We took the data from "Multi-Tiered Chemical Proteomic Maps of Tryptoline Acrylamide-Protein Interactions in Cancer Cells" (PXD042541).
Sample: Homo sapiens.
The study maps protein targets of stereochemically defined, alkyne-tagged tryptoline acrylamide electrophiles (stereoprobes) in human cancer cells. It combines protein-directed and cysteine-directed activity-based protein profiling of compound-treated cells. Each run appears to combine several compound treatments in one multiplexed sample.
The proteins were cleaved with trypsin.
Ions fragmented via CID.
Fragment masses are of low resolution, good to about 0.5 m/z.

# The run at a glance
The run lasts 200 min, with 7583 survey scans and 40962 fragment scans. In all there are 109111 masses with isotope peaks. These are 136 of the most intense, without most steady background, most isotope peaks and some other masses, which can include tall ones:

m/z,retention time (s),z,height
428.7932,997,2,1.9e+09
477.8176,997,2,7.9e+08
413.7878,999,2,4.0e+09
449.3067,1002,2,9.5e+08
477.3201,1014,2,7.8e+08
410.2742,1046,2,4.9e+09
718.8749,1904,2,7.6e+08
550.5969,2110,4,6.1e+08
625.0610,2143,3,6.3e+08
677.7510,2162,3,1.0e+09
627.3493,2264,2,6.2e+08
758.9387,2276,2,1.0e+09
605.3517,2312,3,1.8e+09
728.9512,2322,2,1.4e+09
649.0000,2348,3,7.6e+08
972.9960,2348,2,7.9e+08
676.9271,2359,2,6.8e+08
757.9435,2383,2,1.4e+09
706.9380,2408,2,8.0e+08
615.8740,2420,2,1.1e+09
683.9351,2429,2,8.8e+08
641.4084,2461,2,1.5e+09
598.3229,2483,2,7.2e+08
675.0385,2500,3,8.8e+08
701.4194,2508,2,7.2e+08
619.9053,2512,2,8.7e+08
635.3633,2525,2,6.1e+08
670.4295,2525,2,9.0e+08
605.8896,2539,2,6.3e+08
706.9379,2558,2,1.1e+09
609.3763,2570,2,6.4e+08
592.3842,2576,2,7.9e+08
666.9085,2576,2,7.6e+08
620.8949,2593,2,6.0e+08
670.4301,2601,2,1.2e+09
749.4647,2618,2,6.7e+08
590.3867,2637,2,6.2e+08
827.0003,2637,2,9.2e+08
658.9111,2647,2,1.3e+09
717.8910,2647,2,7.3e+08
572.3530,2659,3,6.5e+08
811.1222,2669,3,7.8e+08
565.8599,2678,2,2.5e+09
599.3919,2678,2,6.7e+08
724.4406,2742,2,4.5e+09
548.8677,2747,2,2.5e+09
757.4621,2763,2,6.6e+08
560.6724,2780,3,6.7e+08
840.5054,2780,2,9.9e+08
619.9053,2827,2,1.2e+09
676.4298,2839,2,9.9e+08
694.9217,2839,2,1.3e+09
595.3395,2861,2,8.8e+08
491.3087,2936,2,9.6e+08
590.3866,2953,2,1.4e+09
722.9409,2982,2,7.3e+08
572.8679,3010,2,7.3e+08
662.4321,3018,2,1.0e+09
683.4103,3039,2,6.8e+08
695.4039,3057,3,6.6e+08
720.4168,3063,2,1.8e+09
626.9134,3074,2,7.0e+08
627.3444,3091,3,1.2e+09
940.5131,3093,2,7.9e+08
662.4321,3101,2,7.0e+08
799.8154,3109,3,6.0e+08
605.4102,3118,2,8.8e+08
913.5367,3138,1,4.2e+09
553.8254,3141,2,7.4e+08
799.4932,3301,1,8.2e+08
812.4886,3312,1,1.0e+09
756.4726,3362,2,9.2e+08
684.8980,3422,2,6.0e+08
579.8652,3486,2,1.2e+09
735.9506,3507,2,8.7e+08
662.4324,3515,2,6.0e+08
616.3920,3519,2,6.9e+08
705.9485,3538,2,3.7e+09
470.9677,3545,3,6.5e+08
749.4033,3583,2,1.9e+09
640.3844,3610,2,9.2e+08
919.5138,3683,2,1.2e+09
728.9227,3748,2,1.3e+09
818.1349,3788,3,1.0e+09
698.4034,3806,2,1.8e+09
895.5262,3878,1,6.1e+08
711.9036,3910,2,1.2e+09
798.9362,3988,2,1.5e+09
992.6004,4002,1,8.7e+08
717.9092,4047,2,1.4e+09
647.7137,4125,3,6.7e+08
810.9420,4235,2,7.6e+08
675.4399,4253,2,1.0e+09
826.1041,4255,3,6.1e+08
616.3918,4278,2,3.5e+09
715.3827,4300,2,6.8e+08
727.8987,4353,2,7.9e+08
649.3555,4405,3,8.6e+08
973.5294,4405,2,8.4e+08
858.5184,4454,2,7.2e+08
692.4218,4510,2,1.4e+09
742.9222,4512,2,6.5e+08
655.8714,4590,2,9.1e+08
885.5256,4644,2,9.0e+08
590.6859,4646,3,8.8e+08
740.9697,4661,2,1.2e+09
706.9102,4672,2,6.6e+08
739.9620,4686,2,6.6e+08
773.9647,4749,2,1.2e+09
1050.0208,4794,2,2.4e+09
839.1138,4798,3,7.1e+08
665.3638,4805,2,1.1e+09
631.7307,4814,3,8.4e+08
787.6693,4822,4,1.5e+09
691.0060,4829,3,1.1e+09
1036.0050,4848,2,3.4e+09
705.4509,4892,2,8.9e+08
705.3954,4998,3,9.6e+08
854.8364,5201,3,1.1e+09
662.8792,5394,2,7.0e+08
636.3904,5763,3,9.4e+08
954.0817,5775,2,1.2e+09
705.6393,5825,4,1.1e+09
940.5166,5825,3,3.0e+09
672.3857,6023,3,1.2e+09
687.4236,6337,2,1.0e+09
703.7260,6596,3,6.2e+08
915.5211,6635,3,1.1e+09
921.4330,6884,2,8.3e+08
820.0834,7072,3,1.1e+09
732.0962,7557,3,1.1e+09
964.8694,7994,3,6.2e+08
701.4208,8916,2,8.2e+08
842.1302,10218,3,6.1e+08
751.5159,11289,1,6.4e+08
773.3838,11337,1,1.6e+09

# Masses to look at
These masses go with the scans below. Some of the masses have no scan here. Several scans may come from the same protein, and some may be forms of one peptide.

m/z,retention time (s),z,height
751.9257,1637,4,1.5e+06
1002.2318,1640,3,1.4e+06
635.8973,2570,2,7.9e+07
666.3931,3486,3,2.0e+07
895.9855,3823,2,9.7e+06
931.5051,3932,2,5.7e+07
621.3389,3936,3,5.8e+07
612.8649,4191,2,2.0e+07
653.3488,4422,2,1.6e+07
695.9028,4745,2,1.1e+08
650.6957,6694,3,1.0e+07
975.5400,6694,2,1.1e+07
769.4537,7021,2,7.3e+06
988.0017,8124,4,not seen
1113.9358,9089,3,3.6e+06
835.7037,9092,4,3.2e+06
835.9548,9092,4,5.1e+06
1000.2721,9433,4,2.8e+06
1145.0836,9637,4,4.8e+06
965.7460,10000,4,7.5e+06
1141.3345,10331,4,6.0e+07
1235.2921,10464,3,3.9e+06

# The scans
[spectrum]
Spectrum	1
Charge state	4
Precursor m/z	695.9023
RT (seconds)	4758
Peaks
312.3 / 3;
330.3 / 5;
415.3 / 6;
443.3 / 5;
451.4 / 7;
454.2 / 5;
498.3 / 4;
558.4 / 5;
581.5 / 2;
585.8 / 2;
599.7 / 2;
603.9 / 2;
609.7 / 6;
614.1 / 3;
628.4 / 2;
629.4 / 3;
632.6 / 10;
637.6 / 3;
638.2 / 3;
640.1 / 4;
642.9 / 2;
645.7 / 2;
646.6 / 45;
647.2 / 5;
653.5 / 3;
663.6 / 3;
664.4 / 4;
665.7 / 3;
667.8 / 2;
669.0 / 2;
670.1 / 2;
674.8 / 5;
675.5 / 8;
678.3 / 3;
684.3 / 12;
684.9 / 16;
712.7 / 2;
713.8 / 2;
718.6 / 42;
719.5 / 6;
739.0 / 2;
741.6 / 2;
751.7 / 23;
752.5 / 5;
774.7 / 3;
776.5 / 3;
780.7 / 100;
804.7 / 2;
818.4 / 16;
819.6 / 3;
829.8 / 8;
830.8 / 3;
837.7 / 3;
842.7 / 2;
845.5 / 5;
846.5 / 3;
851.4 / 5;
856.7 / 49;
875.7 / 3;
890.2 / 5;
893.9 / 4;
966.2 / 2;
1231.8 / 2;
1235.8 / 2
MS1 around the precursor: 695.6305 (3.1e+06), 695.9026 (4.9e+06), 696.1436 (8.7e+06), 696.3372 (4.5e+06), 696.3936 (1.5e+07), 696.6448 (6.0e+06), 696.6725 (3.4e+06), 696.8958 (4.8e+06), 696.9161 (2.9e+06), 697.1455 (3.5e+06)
Assigned peaks: nothing assigned
Proposed peptide: no confident match

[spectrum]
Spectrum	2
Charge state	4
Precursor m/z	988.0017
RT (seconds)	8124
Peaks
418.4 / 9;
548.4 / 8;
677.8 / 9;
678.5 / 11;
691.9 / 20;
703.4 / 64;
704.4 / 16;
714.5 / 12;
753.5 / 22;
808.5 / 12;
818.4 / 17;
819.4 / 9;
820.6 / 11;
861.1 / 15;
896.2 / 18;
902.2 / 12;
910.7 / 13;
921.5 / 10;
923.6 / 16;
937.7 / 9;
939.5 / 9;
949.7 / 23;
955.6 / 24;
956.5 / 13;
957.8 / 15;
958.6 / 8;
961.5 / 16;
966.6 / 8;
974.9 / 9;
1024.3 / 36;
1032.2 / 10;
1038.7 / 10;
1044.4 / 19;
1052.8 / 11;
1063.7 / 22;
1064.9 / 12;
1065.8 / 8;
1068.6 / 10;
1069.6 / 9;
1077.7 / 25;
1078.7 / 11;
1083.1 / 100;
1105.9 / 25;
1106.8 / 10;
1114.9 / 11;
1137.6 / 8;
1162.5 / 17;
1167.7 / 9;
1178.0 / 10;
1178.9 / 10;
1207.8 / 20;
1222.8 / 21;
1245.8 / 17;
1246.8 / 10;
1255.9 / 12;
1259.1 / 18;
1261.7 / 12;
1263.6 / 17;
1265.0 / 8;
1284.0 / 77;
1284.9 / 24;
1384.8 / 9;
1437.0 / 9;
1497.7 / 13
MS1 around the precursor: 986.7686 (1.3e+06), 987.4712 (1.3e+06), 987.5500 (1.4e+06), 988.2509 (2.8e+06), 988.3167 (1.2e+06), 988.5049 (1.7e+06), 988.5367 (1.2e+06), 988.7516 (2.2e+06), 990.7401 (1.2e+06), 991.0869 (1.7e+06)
Assigned peaks: y(6) 703.4; y(7) +D 818.4; y(8) +H 955.6; y(9) +L 1068.6; y(20)²⁺ 1114.9; y(21)²⁺ +Q 1178.9; y(23)²⁺ +PL 1284.0; b(4) 820.6; b(5) +E 949.7; b(6) +Q 1077.7; b(8) +PA 1245.8; b(9)²⁺ +H 691.9; b(13)²⁺ 910.7; b(15)²⁺ +GA 974.9; b(16)²⁺ +V 1024.3; b(18)²⁺ +YL 1162.5; b(24)²⁺ 1497.7; b(26)³⁺ +HD 1083.1; b(1) or y(3) 418.4; b(17)²⁺ or y(20)-H2O²⁺ 1105.9; y(6) 13C 704.4; y(7) 13C 819.4; y(8) 13C 956.5; y(9) 13C 1069.6; b(6) 13C 1078.7; b(8) 13C 1246.8
Proposed peptide: [+304.2071]-LWSEEQPAHPLQVGAVYLGEEELLHDPMGQDR picked at isotope +1
How sure: 60%
Alternatives: [+304.2071]-LWSEEQPAHPLQ[+0.9840]VGAVYLGEEELLHDPMGQDR (40%)
A deamidated peptide is hard to tell from a heavier isotope of the unmodified one.
From: Thioredoxin domain-containing protein 15 (TXNDC15, Q96J42)

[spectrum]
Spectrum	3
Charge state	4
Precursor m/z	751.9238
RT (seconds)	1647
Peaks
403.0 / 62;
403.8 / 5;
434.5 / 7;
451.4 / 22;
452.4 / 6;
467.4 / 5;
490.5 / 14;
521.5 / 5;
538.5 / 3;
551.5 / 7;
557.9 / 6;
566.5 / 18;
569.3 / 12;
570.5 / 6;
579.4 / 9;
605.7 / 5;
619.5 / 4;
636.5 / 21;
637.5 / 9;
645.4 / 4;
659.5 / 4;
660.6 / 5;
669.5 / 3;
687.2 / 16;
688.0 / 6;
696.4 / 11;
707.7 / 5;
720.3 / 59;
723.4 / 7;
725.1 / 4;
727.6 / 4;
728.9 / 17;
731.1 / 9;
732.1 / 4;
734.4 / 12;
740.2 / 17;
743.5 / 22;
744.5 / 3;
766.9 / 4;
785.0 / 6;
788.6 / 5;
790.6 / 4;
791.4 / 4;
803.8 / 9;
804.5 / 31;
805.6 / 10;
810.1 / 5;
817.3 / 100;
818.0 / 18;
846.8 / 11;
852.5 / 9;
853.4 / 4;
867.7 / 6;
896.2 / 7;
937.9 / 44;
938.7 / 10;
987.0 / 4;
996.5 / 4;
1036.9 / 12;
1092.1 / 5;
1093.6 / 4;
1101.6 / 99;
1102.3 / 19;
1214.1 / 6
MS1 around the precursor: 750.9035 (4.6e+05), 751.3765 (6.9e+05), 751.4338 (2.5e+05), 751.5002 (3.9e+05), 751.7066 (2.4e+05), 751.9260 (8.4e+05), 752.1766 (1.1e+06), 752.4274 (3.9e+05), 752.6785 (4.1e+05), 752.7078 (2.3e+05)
Assigned peaks: y(1) +K[+304.2071] 451.4; y(2) +Q 579.4; y(3) +G 636.5; y(4) +A 707.7; y(5) +P 804.5; y(5)²⁺ 403.0; y(8)²⁺ +PTE 566.5; y(11)²⁺ +PGS 687.2; b(3)²⁺ +[+304.2071]-NQK[+304.2071] 490.5; b(7)²⁺ 696.4; b(10)²⁺ +NGA 817.3; b(13)²⁺ +PGS 937.9; b(15)²⁺ +PT 1036.9; b(16)²⁺ +E 1101.6; y(3)-NH3 619.5; y(1) 13C 452.4; y(3) 13C 637.5; y(5) 13C 805.6
Proposed peptide: [+304.2071]-NQK[+304.2071]PSQVNGAPGSPTEPAGQK[+304.2071]
How sure: 99%
From: Myb-binding protein 1A (MYBBP1A, Q9BQG0)

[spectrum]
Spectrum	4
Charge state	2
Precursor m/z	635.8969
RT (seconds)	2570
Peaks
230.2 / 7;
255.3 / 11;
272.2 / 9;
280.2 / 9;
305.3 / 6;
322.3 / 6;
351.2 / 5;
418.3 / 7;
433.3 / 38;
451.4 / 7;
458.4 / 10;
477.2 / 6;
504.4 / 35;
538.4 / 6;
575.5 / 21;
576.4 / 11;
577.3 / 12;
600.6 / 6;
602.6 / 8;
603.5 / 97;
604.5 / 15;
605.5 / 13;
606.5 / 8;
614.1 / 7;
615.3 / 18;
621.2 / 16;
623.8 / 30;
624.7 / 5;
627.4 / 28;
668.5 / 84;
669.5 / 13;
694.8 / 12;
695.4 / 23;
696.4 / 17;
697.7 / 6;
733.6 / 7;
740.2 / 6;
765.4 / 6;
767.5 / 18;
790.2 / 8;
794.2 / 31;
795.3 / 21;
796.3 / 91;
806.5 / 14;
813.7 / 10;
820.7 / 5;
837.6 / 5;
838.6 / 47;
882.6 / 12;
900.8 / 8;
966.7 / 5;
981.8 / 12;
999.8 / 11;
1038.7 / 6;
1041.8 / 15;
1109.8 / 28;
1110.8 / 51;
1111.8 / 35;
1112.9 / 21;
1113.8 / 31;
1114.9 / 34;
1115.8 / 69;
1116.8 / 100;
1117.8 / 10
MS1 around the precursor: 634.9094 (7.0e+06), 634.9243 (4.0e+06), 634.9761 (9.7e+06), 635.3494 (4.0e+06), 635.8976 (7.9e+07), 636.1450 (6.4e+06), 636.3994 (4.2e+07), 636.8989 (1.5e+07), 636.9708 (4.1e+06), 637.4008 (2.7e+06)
Assigned peaks: y(2) +PR 272.2; y(4) +SV 458.4; y(6) +PI 668.5; y(7) +V 767.5; y(8) +A 838.6; b(1) +[+304.2071]-Q 433.3; b(2) +A 504.4; b(3) +V 603.5; b(5) +PI 813.7; b(7) +SV 999.8; y(2)-NH3 255.3; y(8)-H2O 820.7; b(6)-H2O 882.6; a(3) 575.5; b(3) 13C 604.5; y(6) 13C 669.5
Proposed peptide: [+304.2071]-QAVPISVPR
How sure: 99%
From: Sorting nexin-27 (SNX27, Q96L92)

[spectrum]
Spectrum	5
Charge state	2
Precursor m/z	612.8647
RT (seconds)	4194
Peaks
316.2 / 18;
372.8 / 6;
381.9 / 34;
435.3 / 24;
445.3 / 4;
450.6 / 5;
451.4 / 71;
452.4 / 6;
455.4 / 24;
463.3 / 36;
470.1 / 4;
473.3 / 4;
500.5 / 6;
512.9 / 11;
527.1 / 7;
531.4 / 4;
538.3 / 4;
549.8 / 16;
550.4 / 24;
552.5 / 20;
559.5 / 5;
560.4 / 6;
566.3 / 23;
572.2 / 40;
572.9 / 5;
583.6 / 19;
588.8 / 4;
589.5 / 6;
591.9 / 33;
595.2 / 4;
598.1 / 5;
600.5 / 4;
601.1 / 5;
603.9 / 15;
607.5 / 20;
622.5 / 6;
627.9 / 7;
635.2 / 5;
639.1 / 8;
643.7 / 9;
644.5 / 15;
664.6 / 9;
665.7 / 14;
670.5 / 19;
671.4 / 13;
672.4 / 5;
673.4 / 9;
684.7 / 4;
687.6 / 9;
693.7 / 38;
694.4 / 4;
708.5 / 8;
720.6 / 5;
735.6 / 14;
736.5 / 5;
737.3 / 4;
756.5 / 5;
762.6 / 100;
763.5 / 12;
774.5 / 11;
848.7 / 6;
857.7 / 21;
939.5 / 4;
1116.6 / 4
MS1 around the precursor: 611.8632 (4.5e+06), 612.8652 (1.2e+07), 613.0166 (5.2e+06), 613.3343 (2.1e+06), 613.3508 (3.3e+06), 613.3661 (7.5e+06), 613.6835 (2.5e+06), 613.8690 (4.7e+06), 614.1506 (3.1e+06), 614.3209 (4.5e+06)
Assigned peaks: y(1) +K[+304.2071] 451.4; y(2) +T 552.5; y(3) +L 665.7; y(4) +P 762.6; y(4)²⁺ 381.9; y(5)²⁺ +F 455.4; y(6)²⁺ +D 512.9; b(3) +SID 316.2; b(4) +F 463.3; b(5) +P 560.4; b(6) +L 673.4; b(7) +T 774.5; b(4)-H2O 445.3; b(7)-H2O 756.5; a(4) 435.3; precursor-H2O²⁺ 603.9; y(1) 13C 452.4; y(4) 13C 763.5
Proposed peptide: SIDFPLTK[+304.2071]
How sure: 99%
From: CAAX prenyl protease 1 homolog (ZMPSTE24, O75844)

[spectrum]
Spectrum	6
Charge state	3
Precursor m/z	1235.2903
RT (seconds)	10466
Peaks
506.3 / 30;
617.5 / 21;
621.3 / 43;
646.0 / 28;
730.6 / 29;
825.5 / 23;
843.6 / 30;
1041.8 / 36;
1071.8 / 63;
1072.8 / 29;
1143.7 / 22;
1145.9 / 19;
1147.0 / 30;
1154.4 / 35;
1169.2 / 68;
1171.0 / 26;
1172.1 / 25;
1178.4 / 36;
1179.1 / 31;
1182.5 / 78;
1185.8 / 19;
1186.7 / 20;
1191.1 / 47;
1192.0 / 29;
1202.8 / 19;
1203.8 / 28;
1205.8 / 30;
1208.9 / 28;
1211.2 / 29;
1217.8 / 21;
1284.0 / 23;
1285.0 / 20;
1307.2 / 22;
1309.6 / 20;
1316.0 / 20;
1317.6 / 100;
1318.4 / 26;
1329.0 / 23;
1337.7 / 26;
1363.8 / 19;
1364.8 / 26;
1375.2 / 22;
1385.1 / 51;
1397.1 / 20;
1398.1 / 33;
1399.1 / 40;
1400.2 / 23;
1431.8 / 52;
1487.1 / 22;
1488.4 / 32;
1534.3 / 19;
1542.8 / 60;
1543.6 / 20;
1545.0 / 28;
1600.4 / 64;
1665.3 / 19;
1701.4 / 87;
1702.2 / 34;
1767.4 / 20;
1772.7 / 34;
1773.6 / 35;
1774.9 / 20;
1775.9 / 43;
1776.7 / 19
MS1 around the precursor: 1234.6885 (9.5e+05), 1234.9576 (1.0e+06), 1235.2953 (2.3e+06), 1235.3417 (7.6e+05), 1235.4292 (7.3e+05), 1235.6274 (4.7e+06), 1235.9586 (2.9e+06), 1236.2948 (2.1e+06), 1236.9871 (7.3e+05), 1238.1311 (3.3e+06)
Assigned peaks: y(4) 506.3; y(5) +D 621.3; y(11)²⁺ 646.0; y(20)²⁺ 1154.4; y(21)²⁺ +N 1211.2; y(23)²⁺ +VL 1317.6; y(29)²⁺ 1665.3; b(3) +[+304.2071]-ALQ 617.5; b(4) +L 730.6; b(5) +I 843.6; b(7) +LD 1071.8; b(8) +V 1171.0; b(9) +L 1284.0; b(10) +N 1398.1; b(22)²⁺ 1385.1; b(7) 13C 1072.8; b(9) 13C 1285.0
Proposed peptide: [+304.2071]-ALQLILDVLNPETSEDENDRVVVTDDSDER
How sure: 90%
From: Myb-binding protein 1A (MYBBP1A, Q9BQG0)

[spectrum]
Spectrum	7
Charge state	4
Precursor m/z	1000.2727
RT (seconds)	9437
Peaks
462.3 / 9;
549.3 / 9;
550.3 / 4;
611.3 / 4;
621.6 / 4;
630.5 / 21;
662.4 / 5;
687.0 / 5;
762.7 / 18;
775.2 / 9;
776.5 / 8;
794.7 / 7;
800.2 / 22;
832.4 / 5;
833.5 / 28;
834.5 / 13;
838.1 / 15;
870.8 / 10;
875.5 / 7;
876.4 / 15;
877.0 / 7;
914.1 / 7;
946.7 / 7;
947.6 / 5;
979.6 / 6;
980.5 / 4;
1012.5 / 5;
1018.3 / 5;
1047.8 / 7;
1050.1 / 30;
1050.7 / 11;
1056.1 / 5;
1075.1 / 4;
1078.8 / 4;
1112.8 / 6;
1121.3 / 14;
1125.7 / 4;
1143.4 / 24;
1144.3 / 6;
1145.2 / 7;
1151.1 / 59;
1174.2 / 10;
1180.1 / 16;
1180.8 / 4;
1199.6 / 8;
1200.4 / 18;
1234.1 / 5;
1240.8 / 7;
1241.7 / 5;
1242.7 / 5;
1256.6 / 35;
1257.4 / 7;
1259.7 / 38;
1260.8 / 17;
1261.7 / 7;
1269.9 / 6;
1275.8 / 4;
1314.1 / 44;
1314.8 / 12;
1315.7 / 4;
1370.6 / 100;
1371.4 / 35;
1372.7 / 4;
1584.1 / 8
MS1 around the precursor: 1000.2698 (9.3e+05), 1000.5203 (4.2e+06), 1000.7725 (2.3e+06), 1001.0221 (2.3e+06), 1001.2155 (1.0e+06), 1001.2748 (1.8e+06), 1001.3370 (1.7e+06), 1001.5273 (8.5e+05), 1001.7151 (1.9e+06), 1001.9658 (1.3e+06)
Assigned peaks: y(4) 462.3; y(5) +S 549.3; y(6) +L 662.4; y(7) +N 776.5; y(8) +G 833.5; y(9) +I 946.7; y(12) +PDT 1259.7; y(12)²⁺ 630.5; y(13)²⁺ +L 687.0; b(11)²⁺ 775.2; b(16)²⁺ 1078.8; b(17)²⁺ +E 1143.4; b(18)²⁺ +L 1199.6; b(19)²⁺ +L 1256.6; b(20)²⁺ +D 1314.1; b(21)²⁺ +L 1370.6; y(12)-NH3 1242.7; y(5) 13C 550.3; y(8) 13C 834.5; y(9) 13C 947.6; y(12) 13C 1260.8
Proposed peptide: [+304.2071]-EIGNC[+57.0215]TQITNLDLQHNELLDLPDTIGNLSSLSR
How sure: 90%
From: Leucine-rich repeat protein SHOC-2 (SHOC2, Q9UQ13)

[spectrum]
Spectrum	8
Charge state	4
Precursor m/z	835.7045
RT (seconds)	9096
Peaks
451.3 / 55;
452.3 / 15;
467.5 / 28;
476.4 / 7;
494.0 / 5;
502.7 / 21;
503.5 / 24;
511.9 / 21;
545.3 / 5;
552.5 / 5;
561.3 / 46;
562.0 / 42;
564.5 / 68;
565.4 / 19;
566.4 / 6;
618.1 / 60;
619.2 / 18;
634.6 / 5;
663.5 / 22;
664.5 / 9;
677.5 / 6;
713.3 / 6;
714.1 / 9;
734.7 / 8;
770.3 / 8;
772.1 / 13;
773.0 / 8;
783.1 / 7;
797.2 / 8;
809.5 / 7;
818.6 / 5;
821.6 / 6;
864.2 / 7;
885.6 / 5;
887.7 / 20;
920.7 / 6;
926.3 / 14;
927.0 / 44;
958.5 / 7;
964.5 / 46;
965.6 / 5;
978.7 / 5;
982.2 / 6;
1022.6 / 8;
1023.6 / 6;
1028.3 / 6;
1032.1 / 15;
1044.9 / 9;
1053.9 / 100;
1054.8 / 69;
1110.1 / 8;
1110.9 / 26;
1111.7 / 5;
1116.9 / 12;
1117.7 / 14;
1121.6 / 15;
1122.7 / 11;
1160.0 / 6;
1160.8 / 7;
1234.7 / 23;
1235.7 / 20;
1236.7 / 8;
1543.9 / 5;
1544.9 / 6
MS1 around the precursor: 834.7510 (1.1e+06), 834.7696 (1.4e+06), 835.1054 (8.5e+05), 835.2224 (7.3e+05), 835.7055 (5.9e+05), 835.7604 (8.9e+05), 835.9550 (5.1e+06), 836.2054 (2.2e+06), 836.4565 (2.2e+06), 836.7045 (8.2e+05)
Assigned peaks: y(1) +K[+304.2071] 451.3; y(2) +I 564.5; y(3) +V 663.5; y(5) +SA 821.6; y(17)²⁺ 1053.9; y(18)²⁺ +L 1110.1; b(8) 1121.6; b(8)²⁺ 561.3; b(9) +L 1234.7; b(9)²⁺ 618.1; b(15)²⁺ 982.2; b(18)²⁺ +VAV 1116.9; y(1) 13C 452.3; y(2) 13C 565.4; y(3) 13C 664.5; b(8) 13C 1122.7; b(9) 13C 1235.7
Proposed peptide: [+304.2071]-GEQMNSAVLPEMENQVAVSSLSAVIK[+304.2071]
How sure: 90%
From: DNA mismatch repair protein Msh2 (MSH2, P43246)

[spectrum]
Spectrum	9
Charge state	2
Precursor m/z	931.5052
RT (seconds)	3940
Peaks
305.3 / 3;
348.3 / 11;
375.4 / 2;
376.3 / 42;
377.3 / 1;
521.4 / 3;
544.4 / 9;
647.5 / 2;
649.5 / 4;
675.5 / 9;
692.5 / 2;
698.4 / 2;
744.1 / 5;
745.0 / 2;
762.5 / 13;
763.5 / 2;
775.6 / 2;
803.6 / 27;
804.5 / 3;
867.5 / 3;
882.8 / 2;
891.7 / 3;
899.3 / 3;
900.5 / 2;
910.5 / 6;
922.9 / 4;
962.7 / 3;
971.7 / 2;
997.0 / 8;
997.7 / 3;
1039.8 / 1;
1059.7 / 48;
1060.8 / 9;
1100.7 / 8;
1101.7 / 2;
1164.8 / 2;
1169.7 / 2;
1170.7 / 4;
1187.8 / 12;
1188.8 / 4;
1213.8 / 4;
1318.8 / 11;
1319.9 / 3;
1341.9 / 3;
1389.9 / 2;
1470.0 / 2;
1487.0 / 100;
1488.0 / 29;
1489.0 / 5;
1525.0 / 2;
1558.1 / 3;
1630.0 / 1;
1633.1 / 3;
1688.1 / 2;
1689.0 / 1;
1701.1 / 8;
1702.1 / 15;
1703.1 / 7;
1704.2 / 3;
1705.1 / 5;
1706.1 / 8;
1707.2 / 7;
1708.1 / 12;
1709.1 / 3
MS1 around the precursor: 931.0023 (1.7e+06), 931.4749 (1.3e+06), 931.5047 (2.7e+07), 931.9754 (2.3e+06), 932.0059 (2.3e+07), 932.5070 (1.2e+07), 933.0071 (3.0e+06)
Assigned peaks: y(4) 521.4; y(5) +Q 649.5; y(6) +I 762.5; y(7) +E 891.7; y(8) +A 962.7; y(9) +P 1059.7; y(10) +Q 1187.8; y(11) +M 1318.8; y(12) +A 1389.9; y(13) +P 1487.0; y(13)²⁺ 744.1; b(1) +[+304.2071]-A 376.3; b(3) +PA 544.4; b(4) +M 675.5; b(5) +Q 803.6; b(7) +PA 971.7; b(8) +E 1100.7; b(9) +I 1213.8; b(10) +Q 1341.9; b(11) +F 1489.0; b(13) +AQ 1688.1; y(10)-H2O 1169.7; y(10)-NH3 1170.7; y(13)-NH3 1470.0; a(1) 348.3; a(4) 647.5; a(5) 775.6; b(1) 13C 377.3; y(6) 13C 763.5; b(5) 13C 804.5; y(9) 13C 1060.8; b(8) 13C 1101.7; y(10) 13C 1188.8; y(11) 13C 1319.9; y(13) 13C 1488.0; b(13) 13C 1689.0
Proposed peptide: [+304.2071]-APAMQPAEIQFAQR
How sure: 99%
From: Ribosomal RNA processing protein 1 homolog B (RRP1B, Q14684)

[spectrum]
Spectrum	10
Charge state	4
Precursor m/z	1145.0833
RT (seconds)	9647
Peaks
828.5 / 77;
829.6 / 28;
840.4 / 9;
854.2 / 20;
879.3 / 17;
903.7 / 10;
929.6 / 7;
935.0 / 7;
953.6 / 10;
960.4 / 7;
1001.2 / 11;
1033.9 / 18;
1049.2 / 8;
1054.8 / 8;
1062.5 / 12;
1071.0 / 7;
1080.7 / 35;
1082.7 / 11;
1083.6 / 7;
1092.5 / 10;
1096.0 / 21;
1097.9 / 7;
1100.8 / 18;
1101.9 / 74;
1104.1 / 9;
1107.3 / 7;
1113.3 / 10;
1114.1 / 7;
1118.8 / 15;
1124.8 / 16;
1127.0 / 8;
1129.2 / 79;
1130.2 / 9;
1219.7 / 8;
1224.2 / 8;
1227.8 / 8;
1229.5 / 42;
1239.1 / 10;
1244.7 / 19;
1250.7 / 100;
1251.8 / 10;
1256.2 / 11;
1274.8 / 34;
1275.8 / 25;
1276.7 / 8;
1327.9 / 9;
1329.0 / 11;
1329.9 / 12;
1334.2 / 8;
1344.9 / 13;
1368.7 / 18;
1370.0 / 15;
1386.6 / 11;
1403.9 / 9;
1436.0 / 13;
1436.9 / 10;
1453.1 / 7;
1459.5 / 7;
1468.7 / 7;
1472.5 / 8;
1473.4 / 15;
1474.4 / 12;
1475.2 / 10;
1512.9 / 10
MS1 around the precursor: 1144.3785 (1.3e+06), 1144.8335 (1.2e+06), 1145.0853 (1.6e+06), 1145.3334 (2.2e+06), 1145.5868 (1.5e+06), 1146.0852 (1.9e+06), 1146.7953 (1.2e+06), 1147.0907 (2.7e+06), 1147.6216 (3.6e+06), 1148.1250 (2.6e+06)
Assigned peaks: y(7) 828.5; y(11) 1274.8; y(12)²⁺ +K[+304.2071] 854.2; y(13)²⁺ +V 903.7; y(14)²⁺ +L 960.4; y(21)³⁺ 935.0; y(22)²⁺ +D 1459.5; b(4) 840.4; b(5) +I 953.6; b(6) +E 1082.7; b(10) 1512.9; b(18)²⁺ 1256.2; b(19)²⁺ +F 1329.9; b(21)²⁺ +LV 1436.0; b(22)³⁺ +K[+304.2071] 1101.9; b(26)³⁺ 1250.7; y(7) 13C 829.6; b(6) 13C 1083.6; y(11) 13C 1275.8
Proposed peptide: [+304.2071]-FQEMIETTLDM[+15.9949]DQVENHEFLVK[+304.2071]PSFDPNLSELR picked at isotope +1
How sure: 70%
Alternatives: [+304.2071]-FQEMIETTLDM[+15.9949]DQVEN[+0.9840]HEFLVK[+304.2071]PSFDPNLSELR (15%)
A deamidated peptide is hard to tell from a heavier isotope of the unmodified one.
From: DNA mismatch repair protein Msh2 (MSH2, P43246)

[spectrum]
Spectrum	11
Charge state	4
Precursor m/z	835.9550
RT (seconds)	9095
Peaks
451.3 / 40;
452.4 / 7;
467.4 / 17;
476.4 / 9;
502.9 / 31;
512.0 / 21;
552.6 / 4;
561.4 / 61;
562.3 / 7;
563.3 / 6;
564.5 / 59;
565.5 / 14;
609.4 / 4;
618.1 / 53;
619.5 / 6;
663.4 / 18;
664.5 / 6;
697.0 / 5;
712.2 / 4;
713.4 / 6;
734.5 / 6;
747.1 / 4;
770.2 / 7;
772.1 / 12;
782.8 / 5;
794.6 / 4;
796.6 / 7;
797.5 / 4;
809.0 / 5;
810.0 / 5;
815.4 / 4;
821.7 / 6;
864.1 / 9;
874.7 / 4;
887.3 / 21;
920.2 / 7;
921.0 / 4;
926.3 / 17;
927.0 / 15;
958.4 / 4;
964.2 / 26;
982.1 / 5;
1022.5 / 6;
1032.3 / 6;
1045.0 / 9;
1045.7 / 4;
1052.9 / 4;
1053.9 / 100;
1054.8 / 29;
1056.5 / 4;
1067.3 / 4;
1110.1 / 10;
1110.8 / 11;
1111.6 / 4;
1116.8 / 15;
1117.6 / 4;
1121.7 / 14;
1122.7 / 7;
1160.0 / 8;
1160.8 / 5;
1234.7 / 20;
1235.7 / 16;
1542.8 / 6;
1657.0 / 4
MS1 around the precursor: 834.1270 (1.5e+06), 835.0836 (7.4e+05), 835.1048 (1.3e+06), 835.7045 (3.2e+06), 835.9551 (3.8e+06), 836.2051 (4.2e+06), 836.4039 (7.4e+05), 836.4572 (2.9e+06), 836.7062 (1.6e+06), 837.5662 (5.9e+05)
Assigned peaks: y(1) +K[+304.2071] 451.3; y(2) +I 564.5; y(3) +V 663.4; y(4) +A 734.5; y(5) +S 821.7; y(17)²⁺ 1053.9; y(18)²⁺ +L 1110.1; b(3) +[+304.2071]-GEQ 619.5; b(6)²⁺ +MNS 476.4; b(7) +A 1022.5; b(8) +V 1121.7; b(8)²⁺ 561.4; b(9) +L 1234.7; b(9)²⁺ 618.1; b(15)²⁺ 982.1; b(17)²⁺ +VA 1067.3; b(18)²⁺ +V 1116.8; y(17)-H2O²⁺ or y(17)-NH3²⁺ 1045.0; y(1) 13C 452.4; y(2) 13C 565.5; y(3) 13C 664.5; b(8) 13C 1122.7; b(9) 13C 1235.7
Proposed peptide: [+304.2071]-GEQMNSAVLPEMENQVAVSSLSAVIK[+304.2071] picked at isotope +1
How sure: 98%
From: DNA mismatch repair protein Msh2 (MSH2, P43246)

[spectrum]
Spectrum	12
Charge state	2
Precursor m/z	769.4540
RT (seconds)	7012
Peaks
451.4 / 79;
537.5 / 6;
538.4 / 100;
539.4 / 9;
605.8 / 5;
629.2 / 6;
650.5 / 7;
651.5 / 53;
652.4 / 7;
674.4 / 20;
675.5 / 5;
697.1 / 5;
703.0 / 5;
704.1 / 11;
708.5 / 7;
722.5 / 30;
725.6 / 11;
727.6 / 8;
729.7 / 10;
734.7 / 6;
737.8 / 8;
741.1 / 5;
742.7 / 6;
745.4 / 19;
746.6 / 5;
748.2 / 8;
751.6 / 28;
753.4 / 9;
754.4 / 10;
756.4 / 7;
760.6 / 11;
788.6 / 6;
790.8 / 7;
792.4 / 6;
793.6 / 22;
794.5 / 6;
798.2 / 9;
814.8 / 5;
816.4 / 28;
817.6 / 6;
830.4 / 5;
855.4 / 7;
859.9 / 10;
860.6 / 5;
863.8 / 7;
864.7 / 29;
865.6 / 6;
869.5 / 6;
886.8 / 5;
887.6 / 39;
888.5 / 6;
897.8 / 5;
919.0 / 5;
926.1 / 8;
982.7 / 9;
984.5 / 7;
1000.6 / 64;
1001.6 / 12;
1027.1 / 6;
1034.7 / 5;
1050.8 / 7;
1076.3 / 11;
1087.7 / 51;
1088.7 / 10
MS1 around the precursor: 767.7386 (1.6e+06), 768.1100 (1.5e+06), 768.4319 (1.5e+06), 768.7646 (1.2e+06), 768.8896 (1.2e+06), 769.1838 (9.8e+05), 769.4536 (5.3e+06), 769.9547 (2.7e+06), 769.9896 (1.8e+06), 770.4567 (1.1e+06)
Assigned peaks: y(1) +K[+304.2071] 451.4; y(2) +S 538.4; y(3) +I 651.5; y(4) +A 722.5; y(5) +A 793.6; y(6) +A 864.7; y(8) +GI 1034.7; b(7) 674.4; b(8) +A 745.4; b(9) +A 816.4; b(10) +A 887.6; b(11) +I 1000.6; b(12) +S 1087.7; b(10)-H2O 869.5; b(11)-H2O 982.7; precursor-H2O²⁺ 760.6; y(2) 13C 539.4; y(3) 13C 652.4; b(7) 13C 675.5; y(5) 13C 794.5; b(9) 13C 817.6; y(6) 13C 865.6; b(10) 13C 888.5; b(11) 13C 1001.6; b(12) 13C 1088.7
Proposed peptide: DFLAGGIAAAISK[+304.2071]
How sure: 99%
From: ADP/ATP translocase 3 (SLC25A6, P12236)

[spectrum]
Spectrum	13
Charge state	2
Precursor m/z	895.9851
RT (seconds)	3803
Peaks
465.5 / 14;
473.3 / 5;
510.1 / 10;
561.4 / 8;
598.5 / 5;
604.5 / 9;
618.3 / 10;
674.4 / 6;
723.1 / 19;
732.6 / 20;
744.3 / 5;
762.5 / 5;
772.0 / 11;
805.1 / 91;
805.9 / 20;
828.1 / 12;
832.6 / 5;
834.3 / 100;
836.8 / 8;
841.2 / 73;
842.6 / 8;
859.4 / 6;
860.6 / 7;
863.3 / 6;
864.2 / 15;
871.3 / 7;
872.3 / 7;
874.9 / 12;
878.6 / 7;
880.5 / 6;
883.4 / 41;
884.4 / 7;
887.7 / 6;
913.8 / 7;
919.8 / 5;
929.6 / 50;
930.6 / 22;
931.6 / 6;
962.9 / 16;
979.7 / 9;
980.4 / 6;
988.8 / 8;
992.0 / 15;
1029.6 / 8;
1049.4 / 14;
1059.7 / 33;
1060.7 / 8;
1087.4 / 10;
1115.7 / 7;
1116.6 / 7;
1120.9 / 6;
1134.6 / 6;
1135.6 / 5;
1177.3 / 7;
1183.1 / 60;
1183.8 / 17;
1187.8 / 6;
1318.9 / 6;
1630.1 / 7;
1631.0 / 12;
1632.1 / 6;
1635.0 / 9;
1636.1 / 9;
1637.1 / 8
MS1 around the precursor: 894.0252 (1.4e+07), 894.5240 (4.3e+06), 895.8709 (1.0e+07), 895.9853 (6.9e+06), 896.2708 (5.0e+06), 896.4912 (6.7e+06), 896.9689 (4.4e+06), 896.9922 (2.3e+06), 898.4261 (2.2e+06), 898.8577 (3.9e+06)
Assigned peaks: y(6) 762.5; y(8) +AE 962.9; y(9) +P 1059.7; y(10) +Q 1187.8; y(11) +M 1318.9; b(2) +[+304.2071]-PA 473.3; b(3) +M 604.5; b(4) +Q 732.6; b(7) +PAE 1029.6; y(9) 13C 1060.7
Proposed peptide: [+304.2071]-PAMQPAEIQFAQR
How sure: 50%
From: Ribosomal RNA processing protein 1 homolog B (RRP1B, Q14684), if the peptide is right

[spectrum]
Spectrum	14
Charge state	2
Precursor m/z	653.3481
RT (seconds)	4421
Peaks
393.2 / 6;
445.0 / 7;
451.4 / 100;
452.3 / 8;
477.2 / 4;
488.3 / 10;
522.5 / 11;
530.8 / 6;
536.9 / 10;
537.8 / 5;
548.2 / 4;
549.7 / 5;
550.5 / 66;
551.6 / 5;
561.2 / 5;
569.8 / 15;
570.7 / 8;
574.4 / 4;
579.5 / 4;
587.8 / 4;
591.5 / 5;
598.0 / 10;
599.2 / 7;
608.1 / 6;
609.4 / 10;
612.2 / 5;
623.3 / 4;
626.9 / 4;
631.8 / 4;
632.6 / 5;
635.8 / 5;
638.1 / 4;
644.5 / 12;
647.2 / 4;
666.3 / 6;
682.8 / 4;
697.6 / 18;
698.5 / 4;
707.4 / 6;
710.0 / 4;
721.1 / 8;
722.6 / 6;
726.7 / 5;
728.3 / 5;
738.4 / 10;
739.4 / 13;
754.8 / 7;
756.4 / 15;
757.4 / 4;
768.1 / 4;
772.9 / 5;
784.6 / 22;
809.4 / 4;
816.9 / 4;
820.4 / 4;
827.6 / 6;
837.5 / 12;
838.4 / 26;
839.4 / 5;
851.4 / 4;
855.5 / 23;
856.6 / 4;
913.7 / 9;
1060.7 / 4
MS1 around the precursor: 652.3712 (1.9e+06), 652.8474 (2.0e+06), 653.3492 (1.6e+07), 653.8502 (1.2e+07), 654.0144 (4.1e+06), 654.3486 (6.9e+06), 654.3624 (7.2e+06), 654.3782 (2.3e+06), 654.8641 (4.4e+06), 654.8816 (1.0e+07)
Assigned peaks: y(1) +K[+304.2071] 451.4; y(2) +V 550.5; y(3) +F 697.6; y(4) +S 784.6; y(5) +E 913.7; y(6) +F 1060.7; b(3) +MNF 393.2; b(5) +ES 609.4; b(6) +F 756.4; b(7) +V 855.5; b(6)-H2O 738.4; b(6)-NH3 739.4; b(7)-H2O 837.5; b(7)-NH3 838.4; precursor-H2O²⁺ 644.5; y(1) 13C 452.3; y(2) 13C 551.6; y(3) 13C 698.5; b(6) 13C 757.4; b(7)-NH3 13C 839.4; b(7) 13C 856.6
Proposed peptide: MNFESFVK[+304.2071]
How sure: 99%
From: DNA mismatch repair protein Msh2 (MSH2, P43246)

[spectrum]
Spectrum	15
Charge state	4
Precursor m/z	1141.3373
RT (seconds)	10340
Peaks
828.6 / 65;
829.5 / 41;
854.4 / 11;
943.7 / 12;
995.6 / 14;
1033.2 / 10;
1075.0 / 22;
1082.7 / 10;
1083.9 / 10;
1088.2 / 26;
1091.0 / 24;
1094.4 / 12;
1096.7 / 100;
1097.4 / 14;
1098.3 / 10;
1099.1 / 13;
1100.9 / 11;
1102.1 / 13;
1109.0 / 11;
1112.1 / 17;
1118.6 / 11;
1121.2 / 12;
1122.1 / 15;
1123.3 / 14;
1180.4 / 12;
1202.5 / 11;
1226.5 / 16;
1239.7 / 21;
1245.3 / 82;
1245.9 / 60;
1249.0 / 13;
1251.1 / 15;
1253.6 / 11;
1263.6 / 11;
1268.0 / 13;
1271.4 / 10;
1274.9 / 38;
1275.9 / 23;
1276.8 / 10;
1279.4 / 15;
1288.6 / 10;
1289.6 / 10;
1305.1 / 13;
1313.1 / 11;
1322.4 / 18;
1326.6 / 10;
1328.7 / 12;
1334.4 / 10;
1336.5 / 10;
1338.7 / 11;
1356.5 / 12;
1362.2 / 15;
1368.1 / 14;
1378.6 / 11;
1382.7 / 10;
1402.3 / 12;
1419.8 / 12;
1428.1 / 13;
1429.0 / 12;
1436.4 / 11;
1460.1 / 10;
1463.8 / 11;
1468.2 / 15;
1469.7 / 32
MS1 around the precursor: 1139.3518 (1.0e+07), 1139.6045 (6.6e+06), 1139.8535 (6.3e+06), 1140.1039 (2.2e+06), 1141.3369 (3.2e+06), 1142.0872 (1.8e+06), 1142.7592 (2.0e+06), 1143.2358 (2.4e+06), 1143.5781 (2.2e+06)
Assigned peaks: y(7) 828.6; y(8) +D 943.7; y(11) +PSF 1274.9; y(19)²⁺ 1288.6; b(6) 1082.7; b(20)²⁺ 1378.6; b(21)²⁺ +V 1428.1; b(26)³⁺ 1245.3; y(7) 13C 829.5; y(11) 13C 1275.9
Proposed peptide: [+304.2071]-FQEMIETTLDMDQVENHEFLVK[+304.2071]PSFDPNLSELR picked at isotope +2
How sure: 25%
Alternatives: [+304.2071]-FQEMIETTLDMDQVEN[+0.9840]HEFLVK[+304.2071]PSFDPNLSELR picked at isotope +1 (15%)
A deamidated peptide is hard to tell from a heavier isotope of the unmodified one.
From: DNA mismatch repair protein Msh2 (MSH2, P43246), if the peptide is right

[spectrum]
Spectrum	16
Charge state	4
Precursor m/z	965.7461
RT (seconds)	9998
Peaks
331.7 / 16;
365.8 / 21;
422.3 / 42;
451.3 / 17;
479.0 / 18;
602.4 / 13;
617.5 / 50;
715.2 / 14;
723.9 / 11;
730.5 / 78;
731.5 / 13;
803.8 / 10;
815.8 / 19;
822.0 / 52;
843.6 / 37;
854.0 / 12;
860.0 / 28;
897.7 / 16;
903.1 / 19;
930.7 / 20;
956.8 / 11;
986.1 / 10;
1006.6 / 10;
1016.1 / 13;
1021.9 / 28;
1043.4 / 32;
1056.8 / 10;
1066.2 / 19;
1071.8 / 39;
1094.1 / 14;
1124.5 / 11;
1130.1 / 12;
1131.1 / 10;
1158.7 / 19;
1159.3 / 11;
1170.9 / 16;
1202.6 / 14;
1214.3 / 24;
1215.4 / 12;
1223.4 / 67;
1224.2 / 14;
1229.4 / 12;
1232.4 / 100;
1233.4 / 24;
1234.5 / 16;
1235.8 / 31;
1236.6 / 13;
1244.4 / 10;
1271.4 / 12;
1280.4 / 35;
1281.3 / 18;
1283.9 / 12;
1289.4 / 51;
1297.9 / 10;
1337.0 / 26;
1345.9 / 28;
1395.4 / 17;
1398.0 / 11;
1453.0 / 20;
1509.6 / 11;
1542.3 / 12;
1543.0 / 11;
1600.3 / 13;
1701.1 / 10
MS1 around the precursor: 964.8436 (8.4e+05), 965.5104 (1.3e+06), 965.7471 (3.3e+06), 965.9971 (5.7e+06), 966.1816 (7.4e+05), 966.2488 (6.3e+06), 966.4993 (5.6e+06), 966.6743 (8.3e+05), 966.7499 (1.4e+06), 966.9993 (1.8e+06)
Compared with scan 6, the neutral mass is about 156.11 Da heavier. The peaks in common include scan 6's b(3), b(4), b(5), b(7), b(8), b(9) and b(10). Shifted by that mass, divided by the ion's charge: scan 6's y(11)²⁺ to 723.9 (y(12)²⁺ here), y(20)²⁺ to 1232.4 (y(21)²⁺ here), y(21)²⁺ to 1289.4 (y(22)²⁺ here), y(23)²⁺ to 1395.4 (y(24)²⁺ here).
Assigned peaks: y(5)²⁺ 331.7; y(12)²⁺ 723.9; y(15)²⁺ +END 903.1; y(15)³⁺ 602.4; y(21)²⁺ 1232.4; y(21)³⁺ 822.0; y(22)²⁺ +N 1289.4; y(22)³⁺ 860.0; y(23)²⁺ +L 1345.9; y(24)²⁺ +V 1395.4; y(24)³⁺ 930.7; y(25)²⁺ +D 1453.0; y(26)²⁺ +L 1509.6; y(26)³⁺ 1006.6; b(3) +[+304.2071]-ALQ 617.5; b(4) +L 730.5; b(5) +I 843.6; b(5)²⁺ 422.3; b(6) +L 956.8; b(7) +D 1071.8; b(8) +V 1170.9; b(9) +L 1283.9; b(10) +N 1398.0; b(25)²⁺ 1542.3; b(26)²⁺ +D 1600.3; b(28)²⁺ +SD 1701.1; y(17)-H2O²⁺ 1016.1; b(4) 13C 731.5
Proposed peptide: [+304.2071]-ALQLILDVLNPETSEDENDRVVVTDDSDERR
How sure: 99%
From: Myb-binding protein 1A (MYBBP1A, Q9BQG0)

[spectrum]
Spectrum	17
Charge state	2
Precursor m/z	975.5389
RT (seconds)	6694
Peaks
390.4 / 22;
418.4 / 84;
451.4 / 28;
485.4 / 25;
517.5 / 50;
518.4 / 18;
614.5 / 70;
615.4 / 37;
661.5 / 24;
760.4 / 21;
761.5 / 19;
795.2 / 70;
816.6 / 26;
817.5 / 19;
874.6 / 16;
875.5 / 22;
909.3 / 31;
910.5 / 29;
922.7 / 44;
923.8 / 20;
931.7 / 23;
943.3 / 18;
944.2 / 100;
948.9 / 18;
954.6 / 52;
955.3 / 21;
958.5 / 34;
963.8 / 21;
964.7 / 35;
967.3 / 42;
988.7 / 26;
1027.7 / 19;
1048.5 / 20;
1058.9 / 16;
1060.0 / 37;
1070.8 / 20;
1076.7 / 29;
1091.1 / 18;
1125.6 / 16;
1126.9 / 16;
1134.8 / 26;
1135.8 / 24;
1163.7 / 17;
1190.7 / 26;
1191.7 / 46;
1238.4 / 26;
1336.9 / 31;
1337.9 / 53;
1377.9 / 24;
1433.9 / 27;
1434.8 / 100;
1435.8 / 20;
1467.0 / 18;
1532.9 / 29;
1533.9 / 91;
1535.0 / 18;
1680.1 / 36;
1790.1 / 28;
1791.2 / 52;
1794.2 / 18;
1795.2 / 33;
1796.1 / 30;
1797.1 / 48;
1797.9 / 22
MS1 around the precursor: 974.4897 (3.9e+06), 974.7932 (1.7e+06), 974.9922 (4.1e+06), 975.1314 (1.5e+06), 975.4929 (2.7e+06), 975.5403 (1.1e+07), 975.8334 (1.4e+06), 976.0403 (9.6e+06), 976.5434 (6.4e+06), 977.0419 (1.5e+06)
Assigned peaks: y(4) 485.4; y(5) +E 614.5; y(7) +SD 816.6; y(9) +LF 1076.7; y(10) +N 1190.7; y(13) +GSV 1433.9; y(14) +V 1532.9; b(1) +[+304.2071]-L 418.4; b(2) +V 517.5; b(4) +GS 661.5; b(6) +VN 874.6; b(8) +LF 1134.8; b(10) +SD 1336.9; a(1) 390.4; b(2) 13C 518.4; y(5) 13C 615.4; b(8) 13C 1135.8
Proposed peptide: [+304.2071]-LVGSVNLFSDENVPR
How sure: 99%
From: Myb-binding protein 1A (MYBBP1A, Q9BQG0)

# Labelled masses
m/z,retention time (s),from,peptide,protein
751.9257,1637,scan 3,[+304.2071]-NQK[+304.2071]PSQVNGAPGSPTEPAGQK[+304.2071],MYBBP1A
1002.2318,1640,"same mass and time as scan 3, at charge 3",[+304.2071]-NQK[+304.2071]PSQVNGAPGSPTEPAGQK[+304.2071],MYBBP1A
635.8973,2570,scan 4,[+304.2071]-QAVPISVPR,SNX27
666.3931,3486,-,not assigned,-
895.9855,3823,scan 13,[+304.2071]-PAMQPAEIQFAQR (only a guess),"RRP1B, if the peptide is right"
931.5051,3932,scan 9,[+304.2071]-APAMQPAEIQFAQR,RRP1B
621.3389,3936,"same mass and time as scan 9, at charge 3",[+304.2071]-APAMQPAEIQFAQR,RRP1B
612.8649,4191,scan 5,SIDFPLTK[+304.2071],ZMPSTE24
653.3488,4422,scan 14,MNFESFVK[+304.2071],MSH2
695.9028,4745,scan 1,not assigned,-
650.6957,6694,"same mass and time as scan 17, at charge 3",[+304.2071]-LVGSVNLFSDENVPR,MYBBP1A
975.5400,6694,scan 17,[+304.2071]-LVGSVNLFSDENVPR,MYBBP1A
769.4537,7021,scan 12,DFLAGGIAAAISK[+304.2071],SLC25A6
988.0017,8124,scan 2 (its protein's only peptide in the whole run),[+304.2071]-LWSEEQPAHPLQVGAVYLGEEELLHDPMGQDR picked at isotope +1 (uncertain),TXNDC15 (rests on one peptide)
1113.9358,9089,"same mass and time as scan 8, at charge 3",[+304.2071]-GEQMNSAVLPEMENQVAVSSLSAVIK[+304.2071],MSH2
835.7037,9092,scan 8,[+304.2071]-GEQMNSAVLPEMENQVAVSSLSAVIK[+304.2071],MSH2
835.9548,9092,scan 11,[+304.2071]-GEQMNSAVLPEMENQVAVSSLSAVIK[+304.2071] picked at isotope +1,MSH2
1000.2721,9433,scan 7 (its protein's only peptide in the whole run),[+304.2071]-EIGNC[+57.0215]TQITNLDLQHNELLDLPDTIGNLSSLSR,SHOC2 (rests on one peptide)
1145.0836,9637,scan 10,[+304.2071]-FQEMIETTLDM[+15.9949]DQVENHEFLVK[+304.2071]PSFDPNLSELR picked at isotope +1 (uncertain),MSH2
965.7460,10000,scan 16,[+304.2071]-ALQLILDVLNPETSEDENDRVVVTDDSDERR,MYBBP1A
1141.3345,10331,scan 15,[+304.2071]-FQEMIETTLDMDQVENHEFLVK[+304.2071]PSFDPNLSELR picked at isotope +2 (only a guess),"MSH2, if the peptide is right"
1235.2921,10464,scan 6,[+304.2071]-ALQLILDVLNPETSEDENDRVVVTDDSDER,MYBBP1A

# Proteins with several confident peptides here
- Scans 3, 6, 16 and 17: 4 peptides of Myb-binding protein 1A (MYBBP1A, Q9BQG0). These scans cover residues 232-246, 685-715 and 1255-1275 of its 1328 residues.
- Scans 8, 10, 11 and 14: 3 peptides of DNA mismatch repair protein Msh2 (MSH2, P43246). These scans cover residues 83-90, 250-275 and 450-482 of its 934 residues. Scan 15 may belong here too.